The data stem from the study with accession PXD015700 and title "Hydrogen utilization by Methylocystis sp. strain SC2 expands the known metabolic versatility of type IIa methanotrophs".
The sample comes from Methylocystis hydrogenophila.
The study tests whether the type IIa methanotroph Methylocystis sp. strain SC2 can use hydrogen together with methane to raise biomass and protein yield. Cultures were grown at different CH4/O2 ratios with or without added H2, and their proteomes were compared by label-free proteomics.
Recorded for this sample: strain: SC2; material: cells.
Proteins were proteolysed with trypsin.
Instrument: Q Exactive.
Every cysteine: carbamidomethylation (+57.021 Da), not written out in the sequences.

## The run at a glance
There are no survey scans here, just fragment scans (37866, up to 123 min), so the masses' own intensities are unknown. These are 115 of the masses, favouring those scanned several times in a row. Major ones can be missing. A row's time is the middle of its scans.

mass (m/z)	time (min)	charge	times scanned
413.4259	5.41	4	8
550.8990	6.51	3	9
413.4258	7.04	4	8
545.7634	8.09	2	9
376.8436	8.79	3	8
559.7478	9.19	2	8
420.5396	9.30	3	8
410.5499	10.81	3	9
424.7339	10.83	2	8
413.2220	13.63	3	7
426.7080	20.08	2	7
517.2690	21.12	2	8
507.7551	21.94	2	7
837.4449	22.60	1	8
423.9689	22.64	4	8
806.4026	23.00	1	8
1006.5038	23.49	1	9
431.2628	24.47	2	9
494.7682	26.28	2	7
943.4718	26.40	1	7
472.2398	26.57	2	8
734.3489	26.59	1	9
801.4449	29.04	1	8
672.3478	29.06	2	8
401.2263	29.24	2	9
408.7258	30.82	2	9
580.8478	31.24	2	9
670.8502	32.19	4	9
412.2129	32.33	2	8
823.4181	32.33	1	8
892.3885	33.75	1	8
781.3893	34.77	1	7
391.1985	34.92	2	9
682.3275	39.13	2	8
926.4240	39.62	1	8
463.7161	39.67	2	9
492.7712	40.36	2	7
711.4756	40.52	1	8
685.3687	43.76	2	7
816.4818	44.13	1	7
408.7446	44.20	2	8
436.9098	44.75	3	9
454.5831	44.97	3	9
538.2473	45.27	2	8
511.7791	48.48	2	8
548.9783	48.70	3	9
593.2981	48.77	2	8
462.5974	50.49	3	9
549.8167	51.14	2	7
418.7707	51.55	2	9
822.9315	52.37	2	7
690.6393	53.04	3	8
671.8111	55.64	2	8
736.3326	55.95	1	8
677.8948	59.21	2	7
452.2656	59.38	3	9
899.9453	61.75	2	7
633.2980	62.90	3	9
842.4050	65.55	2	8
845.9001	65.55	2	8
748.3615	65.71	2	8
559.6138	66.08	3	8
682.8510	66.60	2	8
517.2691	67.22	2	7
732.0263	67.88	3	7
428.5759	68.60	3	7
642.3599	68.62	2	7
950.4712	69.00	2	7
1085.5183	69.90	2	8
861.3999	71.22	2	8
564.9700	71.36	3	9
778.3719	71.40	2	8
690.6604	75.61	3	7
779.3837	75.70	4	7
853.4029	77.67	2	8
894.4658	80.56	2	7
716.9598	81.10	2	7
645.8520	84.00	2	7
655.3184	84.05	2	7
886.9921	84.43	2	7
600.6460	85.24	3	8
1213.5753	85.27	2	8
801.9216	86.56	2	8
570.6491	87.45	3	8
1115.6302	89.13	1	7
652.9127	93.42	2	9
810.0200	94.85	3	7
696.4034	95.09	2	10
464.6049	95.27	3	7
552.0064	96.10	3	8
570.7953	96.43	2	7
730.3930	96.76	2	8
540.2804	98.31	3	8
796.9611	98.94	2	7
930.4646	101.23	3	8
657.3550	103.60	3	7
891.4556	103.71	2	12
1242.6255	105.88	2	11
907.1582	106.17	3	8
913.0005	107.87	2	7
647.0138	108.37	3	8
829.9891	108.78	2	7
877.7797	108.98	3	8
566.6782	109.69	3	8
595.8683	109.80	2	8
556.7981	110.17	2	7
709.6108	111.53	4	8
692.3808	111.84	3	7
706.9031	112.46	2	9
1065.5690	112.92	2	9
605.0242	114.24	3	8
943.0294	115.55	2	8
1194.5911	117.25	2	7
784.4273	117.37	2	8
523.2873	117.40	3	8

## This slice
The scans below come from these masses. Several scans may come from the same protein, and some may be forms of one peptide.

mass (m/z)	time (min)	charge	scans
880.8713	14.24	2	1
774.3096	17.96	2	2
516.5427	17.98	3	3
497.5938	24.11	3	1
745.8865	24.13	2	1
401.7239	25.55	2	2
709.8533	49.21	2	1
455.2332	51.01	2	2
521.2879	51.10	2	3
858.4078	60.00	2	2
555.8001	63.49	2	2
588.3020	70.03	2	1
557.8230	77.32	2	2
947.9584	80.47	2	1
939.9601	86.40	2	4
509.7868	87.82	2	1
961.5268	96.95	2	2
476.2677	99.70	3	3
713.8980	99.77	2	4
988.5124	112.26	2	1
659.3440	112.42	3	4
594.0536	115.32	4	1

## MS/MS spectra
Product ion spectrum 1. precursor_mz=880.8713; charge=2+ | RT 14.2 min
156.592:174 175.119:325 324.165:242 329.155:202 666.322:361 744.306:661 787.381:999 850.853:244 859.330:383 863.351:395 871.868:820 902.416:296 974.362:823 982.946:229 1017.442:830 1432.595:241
Best match: GRDYHDDDSGYPHAR
Posterior probability: 90%
Competing matches: none found
Peak annotations:
175.119,y1
329.155,b3
744.306,b6
787.381,y7
859.330,b7
871.868,p-H2O^2
902.416,y8
974.362,b8
1017.442,y9
1432.595,y12

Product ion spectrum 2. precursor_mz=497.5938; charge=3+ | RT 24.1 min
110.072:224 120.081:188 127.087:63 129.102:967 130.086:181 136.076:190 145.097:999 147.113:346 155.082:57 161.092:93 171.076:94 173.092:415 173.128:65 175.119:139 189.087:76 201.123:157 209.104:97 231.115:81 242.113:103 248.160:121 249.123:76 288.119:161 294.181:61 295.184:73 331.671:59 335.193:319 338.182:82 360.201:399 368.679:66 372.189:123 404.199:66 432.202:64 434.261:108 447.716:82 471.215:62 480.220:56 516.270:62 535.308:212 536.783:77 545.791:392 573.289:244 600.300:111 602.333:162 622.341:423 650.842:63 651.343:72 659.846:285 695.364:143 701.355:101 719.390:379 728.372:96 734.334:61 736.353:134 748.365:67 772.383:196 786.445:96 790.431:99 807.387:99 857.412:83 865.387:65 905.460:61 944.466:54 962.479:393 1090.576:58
Best match: TADIKGDAPSTVSTK
Posterior probability: 99%
Competing matches: none found
Peak annotations:
129.102,y1-H2O
130.086,y1-NH3
145.097,a2
147.113,y1
155.082,b2-H2O
173.092,b2
173.128,internal TV-CO
201.123,internal TV
248.160,y2
288.119,b3
335.193,y3
360.201,y7^2
372.189,internal KGDA
434.261,y4
535.308,y5
536.783,y11-H2O^2
545.791,y11^2
602.333,y12^2
622.341,y6
650.842,y13-H2O^2
651.343,y13-H2O^2+i
659.846,y13^2
695.364,y14^2
719.390,y7
772.383,b8
790.431,y8
905.460,y9
944.466,y10-H2O
962.479,y10
1090.576,y11
Looks chimeric with: TSAYGHFGR (2+, m/z 498.24): y1 175.119, b2 189.087, y4 516.270, y5 573.289, y6 736.353, y7 807.387

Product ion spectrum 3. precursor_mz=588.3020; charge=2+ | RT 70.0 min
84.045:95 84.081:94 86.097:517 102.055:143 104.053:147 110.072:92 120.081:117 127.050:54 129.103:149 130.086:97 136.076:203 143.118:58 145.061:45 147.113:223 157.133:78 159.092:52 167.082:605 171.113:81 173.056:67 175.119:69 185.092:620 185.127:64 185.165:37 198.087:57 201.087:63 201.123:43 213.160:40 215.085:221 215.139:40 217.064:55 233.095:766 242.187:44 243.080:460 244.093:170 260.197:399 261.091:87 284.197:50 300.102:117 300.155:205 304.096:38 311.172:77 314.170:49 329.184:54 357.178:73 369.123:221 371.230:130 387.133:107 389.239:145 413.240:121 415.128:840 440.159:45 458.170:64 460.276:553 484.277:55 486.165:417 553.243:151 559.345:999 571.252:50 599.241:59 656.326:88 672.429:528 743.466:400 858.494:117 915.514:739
Best match: EMGDAIVAELK
Posterior probability: 99%
Competing matches: none found
Peak annotations:
84.045,immonium E-H2O
84.081,immonium K-NH3
86.097,immonium L/I
102.055,a1
104.053,immonium M
129.103,y1-H2O
130.086,y1-NH3
143.118,internal VA-CO
145.061,internal GD-CO
147.113,y1
157.133,internal AI-CO
171.113,internal VA
173.056,internal GD
185.127,internal AI
185.165,internal IV-CO
201.087,internal AE
213.160,internal IV
233.095,a2
242.187,y2-H2O
243.080,b2-H2O
244.093,internal GDA
260.197,y2
261.091,b2
284.197,internal AIV
300.102,b3-H2O
300.155,internal DAI
304.096,internal MGD
314.170,internal AEL
357.178,internal GDAI
371.230,y3-H2O
389.239,y3
413.240,internal IVAE
415.128,b4-H2O
460.276,y4
486.165,b5-H2O
559.345,y5
672.429,y6
743.466,y7
858.494,y8
915.514,y9

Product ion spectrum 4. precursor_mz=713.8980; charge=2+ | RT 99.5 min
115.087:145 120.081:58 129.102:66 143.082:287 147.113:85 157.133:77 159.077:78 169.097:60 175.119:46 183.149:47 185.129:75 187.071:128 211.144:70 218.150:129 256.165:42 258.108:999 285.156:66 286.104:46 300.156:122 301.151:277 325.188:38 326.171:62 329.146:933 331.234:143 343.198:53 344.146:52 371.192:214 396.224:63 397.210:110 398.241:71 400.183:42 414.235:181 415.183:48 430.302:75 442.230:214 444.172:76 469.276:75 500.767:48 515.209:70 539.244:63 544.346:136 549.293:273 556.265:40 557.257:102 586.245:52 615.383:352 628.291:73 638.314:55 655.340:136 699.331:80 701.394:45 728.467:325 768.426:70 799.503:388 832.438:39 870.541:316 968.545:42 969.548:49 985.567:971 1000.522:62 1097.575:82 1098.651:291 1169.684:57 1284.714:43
Best match: AADAIDAAIANVLAK
Posterior probability: 99%
Competing matches: none found
Peak annotations:
115.087,a2
129.102,y1-H2O
143.082,b2
147.113,y1
157.133,internal AI-CO
159.077,internal AD-CO
185.129,internal AI
187.071,internal AD
218.150,y2
256.165,internal AAI
258.108,b3
285.156,internal ANV
300.156,internal DAI
301.151,a4
329.146,b4
331.234,y3
371.192,internal ADAI
398.241,internal IANV
414.235,a5
415.183,internal DAID
430.302,y4
442.230,b5
539.244,b6-H2O
544.346,y5
557.257,b6
615.383,y6
628.291,b7
699.331,b8
728.467,y7
799.503,y8
870.541,y9
968.545,y10-NH3
969.548,y10-NH3+i
985.567,y10
1098.651,y11
1169.684,y12
1284.714,y13

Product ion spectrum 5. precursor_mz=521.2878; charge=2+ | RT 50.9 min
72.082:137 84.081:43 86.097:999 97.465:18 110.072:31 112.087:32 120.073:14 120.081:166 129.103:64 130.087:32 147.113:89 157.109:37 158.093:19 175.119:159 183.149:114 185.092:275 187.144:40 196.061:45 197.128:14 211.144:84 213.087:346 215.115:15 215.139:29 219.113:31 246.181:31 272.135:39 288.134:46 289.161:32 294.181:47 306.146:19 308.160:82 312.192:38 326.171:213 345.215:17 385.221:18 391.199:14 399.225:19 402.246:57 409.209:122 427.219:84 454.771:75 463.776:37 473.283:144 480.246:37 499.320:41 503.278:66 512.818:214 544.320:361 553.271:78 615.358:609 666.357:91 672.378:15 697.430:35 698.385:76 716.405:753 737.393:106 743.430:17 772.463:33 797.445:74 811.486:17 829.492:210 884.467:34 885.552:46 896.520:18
Best match: DPLTAAALNR
Posterior probability: 99%
Competing matches: none found
Peak annotations:
86.097,immonium L/I
112.087,immonium R-NH3
157.109,y1-H2O
158.093,y1-NH3
175.119,y1
183.149,internal PL-CO
185.092,a2
187.144,internal LT-CO
197.128,internal LT-H2O
211.144,internal PL
213.087,b2
215.139,internal LT
272.135,y2-NH3
289.161,y2
294.181,internal PLT-H2O
308.160,b3-H2O
312.192,internal PLT
326.171,b3
385.221,y3-NH3
399.225,a4
402.246,y3
409.209,b4-H2O
427.219,b4
454.771,y9-H2O^2
463.776,y9^2
473.283,y4
480.246,b5-H2O
544.320,y5
615.358,y6
716.405,y7
811.486,y8-H2O
829.492,y8

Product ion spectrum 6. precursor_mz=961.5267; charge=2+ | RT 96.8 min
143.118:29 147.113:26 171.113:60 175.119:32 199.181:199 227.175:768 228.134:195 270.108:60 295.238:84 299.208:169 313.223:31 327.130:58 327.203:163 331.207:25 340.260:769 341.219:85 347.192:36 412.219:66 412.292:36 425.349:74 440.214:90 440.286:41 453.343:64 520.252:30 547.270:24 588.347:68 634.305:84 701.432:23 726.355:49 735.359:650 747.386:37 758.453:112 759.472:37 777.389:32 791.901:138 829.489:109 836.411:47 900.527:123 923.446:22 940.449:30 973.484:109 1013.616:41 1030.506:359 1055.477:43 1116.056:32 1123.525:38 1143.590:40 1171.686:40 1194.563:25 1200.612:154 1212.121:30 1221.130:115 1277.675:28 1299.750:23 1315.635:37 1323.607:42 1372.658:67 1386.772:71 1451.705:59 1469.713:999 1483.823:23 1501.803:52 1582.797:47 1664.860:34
Best match: LLLLPGDGIGPEISAEAEK
Posterior probability: 99%
Competing matches: none found
Peak annotations:
143.118,internal GI-CO
147.113,y1
171.113,internal GI
199.181,a2
227.175,b2
228.134,internal GIG
270.108,internal PGD
327.130,internal PGDG
340.260,b3
347.192,y3
425.349,a4
440.214,internal PGDGI
453.343,b4
547.270,y5
634.305,y6
726.355,y15-H2O^2
735.359,y15^2
747.386,y7
791.901,y16^2
973.484,y9
1030.506,y10
1143.590,y11
1200.612,y12
1315.635,y13
1372.658,y14
1451.705,y15-H2O
1469.713,y15
1582.797,y16

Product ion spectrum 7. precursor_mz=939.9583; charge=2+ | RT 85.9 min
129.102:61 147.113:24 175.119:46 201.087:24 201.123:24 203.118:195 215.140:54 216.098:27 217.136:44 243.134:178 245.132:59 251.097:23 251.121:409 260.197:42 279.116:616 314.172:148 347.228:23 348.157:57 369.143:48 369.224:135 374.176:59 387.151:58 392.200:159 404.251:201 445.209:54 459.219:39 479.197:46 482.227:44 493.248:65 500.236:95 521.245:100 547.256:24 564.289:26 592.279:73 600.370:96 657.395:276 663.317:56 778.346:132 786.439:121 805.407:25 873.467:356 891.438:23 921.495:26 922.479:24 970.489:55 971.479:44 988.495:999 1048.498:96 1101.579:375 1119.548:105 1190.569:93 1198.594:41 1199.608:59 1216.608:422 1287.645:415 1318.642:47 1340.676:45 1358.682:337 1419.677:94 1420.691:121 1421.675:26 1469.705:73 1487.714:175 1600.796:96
Best match: FMLEAADIDSEGPVGSLK
Posterior probability: 99%
Competing matches: none found
Peak annotations:
129.102,y1-H2O
147.113,y1
201.087,internal EA
201.123,internal SL
215.140,internal LE-CO
217.136,internal ML-CO
243.134,internal LE
245.132,internal ML
251.121,a2
260.197,y2
279.116,b2
314.172,internal LEA
347.228,y3
374.176,internal MLE
387.151,internal EAAD
392.200,b3
404.251,y4
445.209,internal MLEA
493.248,a4
521.245,b4
564.289,a5
592.279,b5
600.370,y6
657.395,y7
663.317,b6
778.346,b7
786.439,y8
873.467,y9
891.438,b8
970.489,y10-H2O
971.479,y10-NH3
988.495,y10
1101.579,y11
1198.594,y12-H2O
1216.608,y12
1287.645,y13
1340.676,y14-H2O
1358.682,y14
1469.705,y15-H2O
1487.714,y15
1600.796,y16

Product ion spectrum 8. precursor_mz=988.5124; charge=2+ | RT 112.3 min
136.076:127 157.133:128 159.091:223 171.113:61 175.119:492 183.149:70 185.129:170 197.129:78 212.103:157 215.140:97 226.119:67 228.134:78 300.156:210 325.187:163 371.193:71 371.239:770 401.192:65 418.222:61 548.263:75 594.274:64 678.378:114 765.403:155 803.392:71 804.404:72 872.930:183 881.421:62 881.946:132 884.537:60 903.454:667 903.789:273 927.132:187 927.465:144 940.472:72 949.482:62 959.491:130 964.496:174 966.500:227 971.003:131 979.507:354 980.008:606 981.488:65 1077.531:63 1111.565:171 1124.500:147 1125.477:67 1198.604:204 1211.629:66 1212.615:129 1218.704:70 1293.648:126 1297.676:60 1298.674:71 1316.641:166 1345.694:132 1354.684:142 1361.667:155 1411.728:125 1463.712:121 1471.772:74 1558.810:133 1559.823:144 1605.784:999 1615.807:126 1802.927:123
Best match: LTRPFYSFAQSLFGWR
Posterior probability: 99%
Competing matches: none found
Peak annotations:
136.076,immonium Y
159.091,immonium W
175.119,y1
197.129,b2-H2O
215.140,b2
371.239,b3
401.192,y3-NH3
418.222,y3
548.263,y4-NH3
678.378,y5
765.403,y6
803.392,y13^2
872.930,y14-NH3^2
964.496,y8
979.507,p-H2O^2
980.008,p-NH3^2
1111.565,y9
1198.604,y10
1211.629,b10
1298.674,b11
1361.667,y11
1411.728,b12
1558.810,b13
1559.823,b13+i
1605.784,y13
1615.807,b14

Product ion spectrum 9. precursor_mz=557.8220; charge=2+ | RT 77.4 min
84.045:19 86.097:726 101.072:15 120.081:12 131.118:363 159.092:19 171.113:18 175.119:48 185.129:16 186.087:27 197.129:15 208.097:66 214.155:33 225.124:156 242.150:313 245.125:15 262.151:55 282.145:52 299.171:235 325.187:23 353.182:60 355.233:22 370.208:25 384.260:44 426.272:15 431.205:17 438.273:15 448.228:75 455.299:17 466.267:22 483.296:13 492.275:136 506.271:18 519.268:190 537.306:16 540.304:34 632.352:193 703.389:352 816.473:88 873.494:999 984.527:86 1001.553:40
Best match: LQGLALAWSR
Posterior probability: 99%
Competing matches: none found
Peak annotations:
84.045,immonium Q-NH3
86.097,immonium L/I
101.072,immonium Q
159.092,immonium W
171.113,internal GL
175.119,y1
185.129,internal LA
186.087,internal QG
214.155,a2
225.124,b2-NH3
242.150,b2
245.125,y2-NH3
262.151,y2
282.145,b3-NH3
299.171,b3
355.233,internal GLAL
370.208,internal QGLA
431.205,y3-NH3
448.228,y3
455.299,a5
466.267,b5-NH3
483.296,b5
492.275,y9-H2O^2
519.268,y4
632.352,y5
703.389,y6
816.473,y7
873.494,y8
984.527,y9-NH3
1001.553,y9

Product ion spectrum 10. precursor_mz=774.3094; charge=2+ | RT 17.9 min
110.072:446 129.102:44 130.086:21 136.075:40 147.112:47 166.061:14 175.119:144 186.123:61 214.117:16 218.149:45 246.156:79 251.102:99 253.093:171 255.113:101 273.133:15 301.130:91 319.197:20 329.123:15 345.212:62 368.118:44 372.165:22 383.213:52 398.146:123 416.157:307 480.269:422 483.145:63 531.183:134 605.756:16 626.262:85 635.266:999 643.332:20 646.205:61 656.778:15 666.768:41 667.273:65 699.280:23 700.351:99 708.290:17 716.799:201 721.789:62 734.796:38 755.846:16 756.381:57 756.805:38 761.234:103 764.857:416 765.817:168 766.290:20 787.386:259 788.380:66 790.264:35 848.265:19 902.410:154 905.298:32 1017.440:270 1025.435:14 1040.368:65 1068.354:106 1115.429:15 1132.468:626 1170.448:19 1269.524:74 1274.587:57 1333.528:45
Against scan 1, the neutral mass is about 213.12 Da lighter. The peaks in common include scan 1's y1, y7, y8 and y9. Shifted by that mass: that scan's b6 to 531.183 (b4 here), b7 to 646.205 (b5 here), b8 to 761.234 (b6 here).
Best match: DYHDDDSGYPHAR
Posterior probability: 99%
Competing matches: none found
Peak annotations:
110.072,immonium H
136.075,immonium Y
175.119,y1
246.156,y2
251.102,a2
253.093,internal HD
273.133,internal YH-CO
301.130,internal YH
368.118,internal HDD
383.213,y3
398.146,b3-H2O
416.157,b3
480.269,y4
483.145,internal HDDD
531.183,b4
626.262,y11-H2O^2
635.266,y11^2
643.332,y5
646.205,b5
700.351,y6
708.290,y12-NH3^2
716.799,y12^2
761.234,b6
787.386,y7
848.265,b7
902.410,y8
905.298,b8
1017.440,y9
1068.354,b9
1115.429,y10-NH3
1132.468,y10
1269.524,y11

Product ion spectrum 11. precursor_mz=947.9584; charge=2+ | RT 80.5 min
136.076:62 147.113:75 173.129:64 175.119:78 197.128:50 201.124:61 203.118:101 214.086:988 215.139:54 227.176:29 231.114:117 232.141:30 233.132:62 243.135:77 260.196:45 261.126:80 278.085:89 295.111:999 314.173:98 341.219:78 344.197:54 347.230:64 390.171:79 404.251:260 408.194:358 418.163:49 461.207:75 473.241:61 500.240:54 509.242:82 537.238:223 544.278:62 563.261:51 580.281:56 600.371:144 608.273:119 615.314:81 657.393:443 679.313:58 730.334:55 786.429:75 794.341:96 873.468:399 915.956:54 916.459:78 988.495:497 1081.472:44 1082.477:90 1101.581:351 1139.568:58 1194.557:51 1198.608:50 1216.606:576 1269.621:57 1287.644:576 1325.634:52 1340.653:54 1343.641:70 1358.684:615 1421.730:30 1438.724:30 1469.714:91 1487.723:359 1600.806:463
Relative to scan 7, this peptide measures about 16.00 Da heavier. Recurring here: that scan's y9, y10, y11, y12, y13, y14, y15 and y16. Moved by the same mass: that scan's b2 to 295.111, b3 to 408.194, b4 to 537.238, b5 to 608.273, b6 to 679.313.
Best match: FM[Oxidation]LEAADIDSEGPVGSLK
Posterior probability: 99%
Competing matches: none found
Peak annotations:
147.113,y1
173.129,internal SL-CO
197.128,internal PV
201.124,internal SL
215.139,internal LE-CO
231.114,b2-CH4SO
233.132,internal M[Oxidation]L-CO
243.135,internal LE
260.196,y2
261.126,internal M[Oxidation]L
295.111,b2
314.173,internal LEA
344.197,b3-CH4SO
347.230,y3
390.171,internal M[Oxidation]LE
404.251,y4
408.194,b3
461.207,internal M[Oxidation]LEA
473.241,b4-CH4SO
509.242,a4
537.238,b4
544.278,b5-CH4SO
580.281,a5
600.371,y6
608.273,b5
615.314,b6-CH4SO
657.393,y7
679.313,b6
786.429,y8
794.341,b7
873.468,y9
915.956,p-CH4SO^2
916.459,p-CH4SO^2+i
988.495,y10
1101.581,y11
1216.606,y12
1287.644,y13
1358.684,y14
1469.714,y15-H2O
1487.723,y15
1600.806,y16

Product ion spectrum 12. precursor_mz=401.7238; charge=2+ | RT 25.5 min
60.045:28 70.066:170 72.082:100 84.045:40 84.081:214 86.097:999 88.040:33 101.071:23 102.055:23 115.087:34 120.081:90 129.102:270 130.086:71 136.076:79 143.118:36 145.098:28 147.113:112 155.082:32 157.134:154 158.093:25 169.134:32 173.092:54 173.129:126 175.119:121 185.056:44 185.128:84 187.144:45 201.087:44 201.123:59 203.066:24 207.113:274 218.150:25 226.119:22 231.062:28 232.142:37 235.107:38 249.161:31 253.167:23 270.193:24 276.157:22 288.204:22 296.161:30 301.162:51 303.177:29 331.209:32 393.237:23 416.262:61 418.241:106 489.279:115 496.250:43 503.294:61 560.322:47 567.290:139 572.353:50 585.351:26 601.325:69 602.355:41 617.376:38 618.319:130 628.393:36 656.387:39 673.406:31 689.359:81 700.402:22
Best match: EALASVGR
Posterior probability: 99%
Competing matches: none found
Peak annotations:
60.045,immonium S
72.082,immonium V
84.045,immonium E-H2O
86.097,immonium L/I
102.055,a1
158.093,y1-NH3
173.092,a2
175.119,y1
201.087,b2
232.142,y2
296.161,b3-H2O
331.209,y3
418.241,y4
489.279,y5
673.406,y7

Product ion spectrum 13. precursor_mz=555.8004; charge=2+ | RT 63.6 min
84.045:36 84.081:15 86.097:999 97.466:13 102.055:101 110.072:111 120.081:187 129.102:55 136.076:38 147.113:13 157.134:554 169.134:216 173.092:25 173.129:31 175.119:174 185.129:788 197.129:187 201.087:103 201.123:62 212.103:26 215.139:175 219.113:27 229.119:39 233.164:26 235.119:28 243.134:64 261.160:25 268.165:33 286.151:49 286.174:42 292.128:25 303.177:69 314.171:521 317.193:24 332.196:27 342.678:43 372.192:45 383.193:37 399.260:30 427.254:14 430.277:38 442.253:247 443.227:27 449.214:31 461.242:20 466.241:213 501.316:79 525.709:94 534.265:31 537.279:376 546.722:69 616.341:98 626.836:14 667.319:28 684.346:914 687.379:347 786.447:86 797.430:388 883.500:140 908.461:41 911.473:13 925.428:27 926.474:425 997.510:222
Best match: LAEIFAYQR
Posterior probability: 99%
Competing matches: none found
Peak annotations:
84.045,immonium E-H2O
86.097,immonium L/I
102.055,immonium E
120.081,immonium F
136.076,immonium Y
157.134,a2
173.092,internal AE-CO
175.119,y1
185.129,b2
201.087,internal AE
215.139,internal EI-CO
219.113,internal FA
233.164,internal IF-CO
243.134,internal EI
261.160,internal IF
286.151,y2-NH3
286.174,a3
292.128,internal YQ
303.177,y2
314.171,b3
332.196,internal IFA
342.678,y5^2
399.260,a4
427.254,b4
449.214,y3-NH3
461.242,internal AEIF
466.241,y3
537.279,y4
667.319,y5-NH3
684.346,y5
797.430,y6
908.461,y7-H2O
926.474,y7
997.510,y8
Looks chimeric with: IDPVADALAAR (2+, m/z 556.31): b2 229.119, y3 317.193, y4 430.277, y5 501.316, y6 616.341, y7 687.379, y8 786.447, y9 883.500

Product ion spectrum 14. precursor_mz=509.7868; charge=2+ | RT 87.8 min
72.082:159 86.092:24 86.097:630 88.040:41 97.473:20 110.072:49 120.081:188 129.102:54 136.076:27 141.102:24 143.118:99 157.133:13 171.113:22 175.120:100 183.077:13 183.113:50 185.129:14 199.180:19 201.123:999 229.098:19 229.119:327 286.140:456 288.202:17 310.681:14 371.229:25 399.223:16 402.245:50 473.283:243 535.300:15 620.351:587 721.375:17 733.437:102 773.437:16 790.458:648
Best match: DLGLFANLR
Posterior probability: 99%
Competing matches: none found
Peak annotations:
86.097,immonium L/I
88.040,a1
120.081,immonium F
143.118,internal LG-CO
171.113,internal LG
175.120,y1
201.123,a2
229.119,b2
286.140,b3
288.202,y2
310.681,y5^2
371.229,a4
399.223,b4
402.245,y3
473.283,y4
620.351,y5
733.437,y6
773.437,y7-NH3
790.458,y7

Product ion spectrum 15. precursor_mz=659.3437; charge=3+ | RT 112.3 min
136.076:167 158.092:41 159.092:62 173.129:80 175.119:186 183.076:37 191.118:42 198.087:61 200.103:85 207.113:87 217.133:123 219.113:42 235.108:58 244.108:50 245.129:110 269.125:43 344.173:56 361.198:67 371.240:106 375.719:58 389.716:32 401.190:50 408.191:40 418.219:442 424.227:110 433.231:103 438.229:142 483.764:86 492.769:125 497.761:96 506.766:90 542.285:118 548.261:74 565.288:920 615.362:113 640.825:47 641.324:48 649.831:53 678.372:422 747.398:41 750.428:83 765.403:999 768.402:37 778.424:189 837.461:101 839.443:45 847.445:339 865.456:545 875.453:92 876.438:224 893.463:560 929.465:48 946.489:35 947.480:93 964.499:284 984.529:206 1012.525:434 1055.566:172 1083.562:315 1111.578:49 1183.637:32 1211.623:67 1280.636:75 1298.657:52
Same neutral mass as scan 8, at another charge and at about the same time. Shared peaks include scan 8's b10, b11, y1, y3, y5, y6, y8 and y9.
Best match: LTRPFYSFAQSLFGWR
Posterior probability: 99%
Competing matches: none found
Peak annotations:
136.076,immonium Y
158.092,y1-NH3
159.092,immonium W
175.119,y1
191.118,internal FA-CO
200.103,internal AQ
207.113,internal SF-CO
217.133,internal PF-CO
219.113,internal FA
235.108,internal SF
244.108,internal GW
245.129,internal PF
344.173,y2-NH3
361.198,y2
371.240,b3
389.716,b6^2
401.190,y3-NH3
408.191,internal PFY
418.219,y3
424.227,b7-H2O^2
433.231,b7^2
438.229,y7-H2O^2
497.761,b8-H2O^2
506.766,b8^2
542.285,b9^2
548.261,y4-NH3
565.288,y4
615.362,b5
640.825,b11-H2O^2
641.324,b11-H2O^2+i
649.831,b11^2
678.372,y5
747.398,y6-H2O
750.428,a6
765.403,y6
778.424,b6
837.461,a7
847.445,b7-H2O
865.456,b7
875.453,y7-H2O
876.438,y7-NH3
893.463,y7
946.489,y8-H2O
947.480,y8-NH3
964.499,y8
984.529,a8
1012.525,b8
1055.566,a9
1083.562,b9
1111.578,y9
1211.623,b10
1280.636,b11-H2O
1298.657,b11

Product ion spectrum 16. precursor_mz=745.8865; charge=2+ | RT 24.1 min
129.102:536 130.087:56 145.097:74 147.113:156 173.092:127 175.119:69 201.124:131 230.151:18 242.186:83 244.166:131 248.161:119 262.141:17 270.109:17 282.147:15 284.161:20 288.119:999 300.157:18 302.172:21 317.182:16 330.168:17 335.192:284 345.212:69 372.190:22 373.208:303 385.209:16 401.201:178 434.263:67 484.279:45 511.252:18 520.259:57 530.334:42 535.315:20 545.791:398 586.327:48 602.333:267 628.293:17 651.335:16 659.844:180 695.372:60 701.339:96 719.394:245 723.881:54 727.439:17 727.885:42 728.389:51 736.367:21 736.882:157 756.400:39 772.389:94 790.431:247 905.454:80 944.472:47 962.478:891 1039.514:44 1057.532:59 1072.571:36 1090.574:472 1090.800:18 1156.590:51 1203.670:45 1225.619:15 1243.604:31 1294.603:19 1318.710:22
The same neutral mass as scan 2, at another charge and at about the same time. Shared peaks include scan 2's y8, y9, y10, y11, y11^2, y12^2, y13^2 and y14^2.
Best match: TADIKGDAPSTVSTK
Posterior probability: 99%
Competing matches: none found
Peak annotations:
129.102,y1-H2O
130.087,y1-NH3
145.097,a2
147.113,y1
173.092,b2
201.124,internal TV
230.151,y2-H2O
242.186,internal IK
248.161,y2
270.109,b3-H2O
288.119,b3
300.157,internal ADI
317.182,y3-H2O
335.192,y3
372.190,internal KGDA
373.208,a4
385.209,internal PSTV
401.201,b4
434.263,y4
520.259,b11-H2O^2
535.315,y5
545.791,y11^2
586.327,b6
602.333,y12^2
651.335,y13-NH3^2
659.844,y13^2
695.372,y14^2
701.339,b7
719.394,y7
736.882,p-H2O^2
772.389,b8
790.431,y8
905.454,y9
944.472,y10-H2O
962.478,y10
1039.514,b11-H2O
1057.532,b11
1072.571,y11-H2O
1090.574,y11
1156.590,b12
1203.670,y12
1225.619,b13-H2O
1243.604,b13
1318.710,y13

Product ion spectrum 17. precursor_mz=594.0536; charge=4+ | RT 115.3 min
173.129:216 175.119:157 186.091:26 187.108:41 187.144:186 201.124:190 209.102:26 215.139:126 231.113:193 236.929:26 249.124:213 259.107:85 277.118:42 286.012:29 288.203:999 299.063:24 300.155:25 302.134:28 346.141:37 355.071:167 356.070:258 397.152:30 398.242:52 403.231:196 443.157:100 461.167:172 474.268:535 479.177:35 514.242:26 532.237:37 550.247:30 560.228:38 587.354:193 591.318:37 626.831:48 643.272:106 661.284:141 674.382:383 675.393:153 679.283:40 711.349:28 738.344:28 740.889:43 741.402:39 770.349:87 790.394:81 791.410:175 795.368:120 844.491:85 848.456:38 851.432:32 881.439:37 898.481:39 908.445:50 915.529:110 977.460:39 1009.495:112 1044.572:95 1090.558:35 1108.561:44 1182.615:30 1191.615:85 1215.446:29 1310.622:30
Best match: EFSDVTLTDIAHEAGISLADLR
Posterior probability: 99%
Competing matches: none found
Peak annotations:
173.129,internal VT-CO
175.119,y1
187.144,internal TL-CO
201.124,internal VT
209.102,internal AH
215.139,internal TL
249.124,a2
259.107,b2-H2O
277.118,b2
288.203,y2
300.155,internal DIA
302.134,internal SDV
346.141,b3-H2O
403.231,y3
461.167,b4-H2O
474.268,y4
479.177,b4
560.228,b5-H2O
587.354,y5
591.318,y11^2
626.831,y12^2
661.284,b6-H2O
674.382,y6
679.283,b6
740.889,y14^2
791.410,y15^2
844.491,y8
898.481,y17^2
915.529,y9
1044.572,y10

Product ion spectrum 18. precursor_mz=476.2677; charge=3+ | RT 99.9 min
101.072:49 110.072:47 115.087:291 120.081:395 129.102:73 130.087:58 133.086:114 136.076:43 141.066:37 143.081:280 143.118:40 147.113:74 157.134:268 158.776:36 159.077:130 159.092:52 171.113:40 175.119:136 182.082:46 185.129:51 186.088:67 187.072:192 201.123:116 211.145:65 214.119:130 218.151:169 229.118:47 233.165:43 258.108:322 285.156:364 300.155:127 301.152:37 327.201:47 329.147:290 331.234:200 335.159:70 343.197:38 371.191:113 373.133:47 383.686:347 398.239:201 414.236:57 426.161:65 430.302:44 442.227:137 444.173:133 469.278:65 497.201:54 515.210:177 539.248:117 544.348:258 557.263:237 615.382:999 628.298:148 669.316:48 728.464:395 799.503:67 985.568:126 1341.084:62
Same neutral mass as scan 4, in a different charge state and at about the same time. Shared peaks include that scan's y2, y3, y4, y5, y6, y7, y8 and y10.
Best match: AADAIDAAIANVLAK
Posterior probability: 99%
Competing matches: none found
Peak annotations:
115.087,a2
129.102,y1-H2O
130.087,y1-NH3
143.081,b2
147.113,y1
157.134,internal AI-CO
159.077,internal AD-CO
185.129,internal AI
186.088,internal AN
187.072,internal AD
201.123,y2-NH3
214.119,internal NV
218.151,y2
229.118,internal ID
258.108,b3
285.156,internal ANV
300.155,internal DAI
301.152,a4
327.201,internal NVL
329.147,b4
331.234,y3
371.191,internal ADAI
398.239,internal IANV
414.236,a5
430.302,y4
442.227,b5
539.248,b6-H2O
544.348,y5
615.382,y6
628.298,b7
728.464,y7
799.503,y8
985.568,y10

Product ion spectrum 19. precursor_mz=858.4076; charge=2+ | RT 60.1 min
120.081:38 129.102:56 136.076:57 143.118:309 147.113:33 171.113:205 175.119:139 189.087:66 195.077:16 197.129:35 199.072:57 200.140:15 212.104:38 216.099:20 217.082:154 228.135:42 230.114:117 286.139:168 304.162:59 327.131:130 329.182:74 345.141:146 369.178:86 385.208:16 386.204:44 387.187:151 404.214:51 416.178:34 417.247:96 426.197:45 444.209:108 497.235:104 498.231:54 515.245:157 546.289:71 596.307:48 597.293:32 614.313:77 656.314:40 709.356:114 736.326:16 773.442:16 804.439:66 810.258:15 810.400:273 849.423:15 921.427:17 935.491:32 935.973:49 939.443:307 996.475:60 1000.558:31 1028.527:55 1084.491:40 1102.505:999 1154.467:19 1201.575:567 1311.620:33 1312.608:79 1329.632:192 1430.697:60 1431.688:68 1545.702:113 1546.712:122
Best match: AVDTQVYETYEIER
Posterior probability: 99%
Competing matches: none found
Peak annotations:
136.076,immonium Y
143.118,a2
171.113,b2
175.119,y1
189.087,internal DT-CO
199.072,internal DT-H2O
200.140,internal QV-CO
212.104,internal TQ-H2O
217.082,internal DT
228.135,internal QV
230.114,internal TQ
286.139,b3
304.162,y2
327.131,internal DTQ-H2O
329.182,internal TQV
345.141,internal DTQ
369.178,b4-H2O
387.187,b4
417.247,y3
444.209,internal VDTQ
497.235,b5-H2O
515.245,b5
546.289,y4
596.307,b6-H2O
597.293,b6-NH3
614.313,b6
656.314,y10-H2O^2
709.356,y5
810.400,y6
921.427,y7-H2O
939.443,y7
1084.491,y8-H2O
1102.505,y8
1201.575,y9
1311.620,y10-H2O
1312.608,y10-NH3
1329.632,y10
1545.702,y12
1546.712,y12+i

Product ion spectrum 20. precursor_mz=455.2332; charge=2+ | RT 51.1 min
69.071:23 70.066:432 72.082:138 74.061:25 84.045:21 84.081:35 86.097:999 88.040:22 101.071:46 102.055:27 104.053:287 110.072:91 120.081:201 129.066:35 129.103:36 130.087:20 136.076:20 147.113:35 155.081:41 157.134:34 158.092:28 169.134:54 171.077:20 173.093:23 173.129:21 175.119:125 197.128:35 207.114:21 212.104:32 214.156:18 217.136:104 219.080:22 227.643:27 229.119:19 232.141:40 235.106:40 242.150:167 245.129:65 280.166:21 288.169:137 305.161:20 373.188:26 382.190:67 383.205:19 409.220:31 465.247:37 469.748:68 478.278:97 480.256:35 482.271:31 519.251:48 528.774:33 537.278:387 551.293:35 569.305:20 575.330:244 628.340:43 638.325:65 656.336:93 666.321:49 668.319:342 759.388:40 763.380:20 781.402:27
Best match: GAIMGAFSR
Posterior probability: 99%
Competing matches: none found
Peak annotations:
86.097,immonium L/I
101.071,a2
104.053,immonium M
120.081,immonium F
129.066,b2
158.092,y1-NH3
175.119,y1
207.114,internal FS-CO
214.156,a3
235.106,internal FS
242.150,b3
373.188,b4
409.220,y3
480.256,y4
537.278,y5
668.319,y6
781.402,y7

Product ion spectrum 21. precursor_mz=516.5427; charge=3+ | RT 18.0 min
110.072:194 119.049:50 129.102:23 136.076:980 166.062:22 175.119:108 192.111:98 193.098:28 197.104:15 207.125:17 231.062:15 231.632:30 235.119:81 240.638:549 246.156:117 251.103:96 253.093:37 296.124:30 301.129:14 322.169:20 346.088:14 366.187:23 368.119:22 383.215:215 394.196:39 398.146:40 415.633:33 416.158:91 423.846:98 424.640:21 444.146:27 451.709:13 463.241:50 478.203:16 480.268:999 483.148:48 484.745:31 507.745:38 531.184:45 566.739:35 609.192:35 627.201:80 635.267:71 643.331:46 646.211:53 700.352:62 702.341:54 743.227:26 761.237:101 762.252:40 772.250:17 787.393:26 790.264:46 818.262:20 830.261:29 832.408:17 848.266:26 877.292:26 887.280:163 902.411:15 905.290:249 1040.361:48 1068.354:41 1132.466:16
The same neutral mass as scan 10, at another charge and at about the same time. The peaks in common include that scan's y2, y3, y4, y5, y6, y8, y10 and y11^2.
Best match: DYHDDDSGYPHAR
Posterior probability: 99%
Competing matches: none found
Peak annotations:
110.072,immonium H
136.076,immonium Y
175.119,y1
192.111,y3^2
207.125,internal PH-CO
231.062,internal DD
235.119,internal PH
240.638,y4^2
246.156,y2
251.103,a2
253.093,internal HD
301.129,internal YH
322.169,y5^2
346.088,internal DDD
366.187,y3-NH3
368.119,internal HDD
383.215,y3
394.196,y7^2
398.146,b3-H2O
415.633,b7-H2O^2
416.158,b3
423.846,y11^3
424.640,b7^2
444.146,b8-H2O^2
451.709,y8^2
463.241,y4-NH3
478.203,y12^3
480.268,y4
483.148,internal HDDD
531.184,b4
566.739,y10^2
635.267,y11^2
643.331,y5
646.211,b5
700.352,y6
743.227,b6-H2O
761.237,b6
830.261,b7-H2O
848.266,b7
877.292,a8
887.280,b8-H2O
902.411,y8
905.290,b8
1040.361,a9
1068.354,b9
1132.466,y10

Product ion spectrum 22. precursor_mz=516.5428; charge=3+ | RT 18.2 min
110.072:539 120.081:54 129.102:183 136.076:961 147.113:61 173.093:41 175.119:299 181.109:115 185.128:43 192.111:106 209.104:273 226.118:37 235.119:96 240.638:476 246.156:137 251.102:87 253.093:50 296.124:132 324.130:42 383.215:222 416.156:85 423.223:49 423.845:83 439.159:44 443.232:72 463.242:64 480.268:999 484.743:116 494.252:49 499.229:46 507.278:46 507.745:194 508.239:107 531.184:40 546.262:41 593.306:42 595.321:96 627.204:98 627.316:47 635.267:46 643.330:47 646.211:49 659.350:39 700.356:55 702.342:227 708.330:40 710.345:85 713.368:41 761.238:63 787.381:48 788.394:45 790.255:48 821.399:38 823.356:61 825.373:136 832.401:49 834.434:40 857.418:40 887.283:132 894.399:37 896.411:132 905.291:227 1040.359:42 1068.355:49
The same precursor as scan 21 and at about the same time. Shared peaks include scan 21's y3, y3^2, y4, y4^2, y5, y6, y11^2 and y11^3.
Best match: DYHDDDSGYPHAR
Posterior probability: 99%
Competing matches: none found
Peak annotations:
110.072,immonium H
136.076,immonium Y
175.119,y1
181.109,internal HA-CO
192.111,y3^2
209.104,internal HA
235.119,internal PH
240.638,y4^2
246.156,y2
251.102,a2
253.093,internal HD
383.215,y3
416.156,b3
423.845,y11^3
463.242,y4-NH3
480.268,y4
531.184,b4
635.267,y11^2
643.330,y5
646.211,b5
700.356,y6
761.238,b6
787.381,y7
887.283,b8-H2O
905.291,b8
1040.359,a9
1068.355,b9

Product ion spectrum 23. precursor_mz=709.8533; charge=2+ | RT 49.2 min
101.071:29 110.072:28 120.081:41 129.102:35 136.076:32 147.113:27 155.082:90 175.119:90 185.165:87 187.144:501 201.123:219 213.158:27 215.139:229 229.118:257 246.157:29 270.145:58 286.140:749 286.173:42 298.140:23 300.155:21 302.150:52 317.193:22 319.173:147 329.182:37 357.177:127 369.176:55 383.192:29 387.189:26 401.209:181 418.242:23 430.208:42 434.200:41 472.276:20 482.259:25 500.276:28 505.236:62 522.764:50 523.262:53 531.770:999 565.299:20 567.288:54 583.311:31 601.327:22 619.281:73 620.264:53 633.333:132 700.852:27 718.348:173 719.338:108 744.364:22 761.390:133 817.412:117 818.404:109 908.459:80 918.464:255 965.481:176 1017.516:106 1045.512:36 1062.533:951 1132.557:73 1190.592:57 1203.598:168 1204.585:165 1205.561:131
Best match: DLGAPGFQTNTAAR
Posterior probability: 99%
Competing matches: none found
Peak annotations:
101.071,immonium Q
120.081,immonium F
155.082,internal PG
175.119,y1
201.123,a2
229.118,b2
246.157,y2
286.140,b3
302.150,internal PGF
317.193,y3
329.182,a4
357.177,b4
418.242,y4
430.208,internal PGFQ
434.200,internal GFQT
522.764,y10-H2O^2
523.262,y10-NH3^2
531.770,y10^2
567.288,y11^2
633.333,y6
700.852,p-H2O^2
744.364,y7-NH3
761.390,y7
908.459,y8
965.481,y9
1045.512,y10-NH3
1062.533,y10
1190.592,y12

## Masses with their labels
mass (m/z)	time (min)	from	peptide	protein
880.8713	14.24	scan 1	GRDYHDDDSGYPHAR	TetR family transcriptional regulator (A0ABX6EDA6)
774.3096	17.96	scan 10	DYHDDDSGYPHAR	TetR family transcriptional regulator (A0ABX6EDA6)
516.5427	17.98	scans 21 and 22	DYHDDDSGYPHAR	TetR family transcriptional regulator (A0ABX6EDA6)
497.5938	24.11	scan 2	TADIKGDAPSTVSTK	leuB
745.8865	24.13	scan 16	TADIKGDAPSTVSTK	leuB
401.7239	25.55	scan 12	EALASVGR	TetR family transcriptional regulator (A0ABX6EDA6)
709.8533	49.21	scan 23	DLGAPGFQTNTAAR	DUF4864 domain-containing protein (A0A3G8M5F6)
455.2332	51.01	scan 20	GAIMGAFSR	TetR family transcriptional regulator (A0ABX6EDA6)
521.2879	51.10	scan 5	DPLTAAALNR	TetR family transcriptional regulator (A0ABX6EDA6)
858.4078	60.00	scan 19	AVDTQVYETYEIER	leuB
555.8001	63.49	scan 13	LAEIFAYQR	DUF4864 domain-containing protein (A0A3G8M5F6)
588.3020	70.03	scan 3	EMGDAIVAELK	leuB
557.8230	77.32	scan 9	LQGLALAWSR	TetR family transcriptional regulator (A0ABX6EDA6)
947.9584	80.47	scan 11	FM[Oxidation]LEAADIDSEGPVGSLK	TetR family transcriptional regulator (A0ABX6EDA6)
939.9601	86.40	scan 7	FMLEAADIDSEGPVGSLK	TetR family transcriptional regulator (A0ABX6EDA6)
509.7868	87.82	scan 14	DLGLFANLR	leuB
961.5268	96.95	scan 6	LLLLPGDGIGPEISAEAEK	leuB
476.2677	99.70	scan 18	AADAIDAAIANVLAK	leuB
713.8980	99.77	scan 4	AADAIDAAIANVLAK	leuB
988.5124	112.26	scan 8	LTRPFYSFAQSLFGWR	TetR family transcriptional regulator (A0ABX6EDA6)
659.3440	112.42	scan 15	LTRPFYSFAQSLFGWR	TetR family transcriptional regulator (A0ABX6EDA6)
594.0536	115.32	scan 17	EFSDVTLTDIAHEAGISLADLR	TetR family transcriptional regulator (A0ABX6EDA6)

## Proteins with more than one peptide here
- Scans 1, 5, 7, 8, 9, 10, 11, 12, 15, 17, 20, 21 and 22: 9 peptides of TetR family transcriptional regulator (F7D13_00850, A0ABX6EDA6, Methylocystis rosea). These scans cover residues 22-43, 50-58, 97-104, 109-118, 126-153, 190-205 and 210-224 of its 225 residues.
- Scans 2, 3, 4, 6, 14, 16, 18 and 19: 6 peptides of 3-isopropylmalate dehydrogenase (leuB, A0ABX6EIH5, Methylocystis rosea). These scans cover residues 6-24, 99-107, 159-172, 322-336 and 340-365 of its 369 residues.
- Scans 13 and 23: 2 peptides of DUF4864 domain-containing protein (EHO51_11035, A0A3G8M5F6, Methylocystis rosea). These scans cover residues 78-100 of its 196 residues.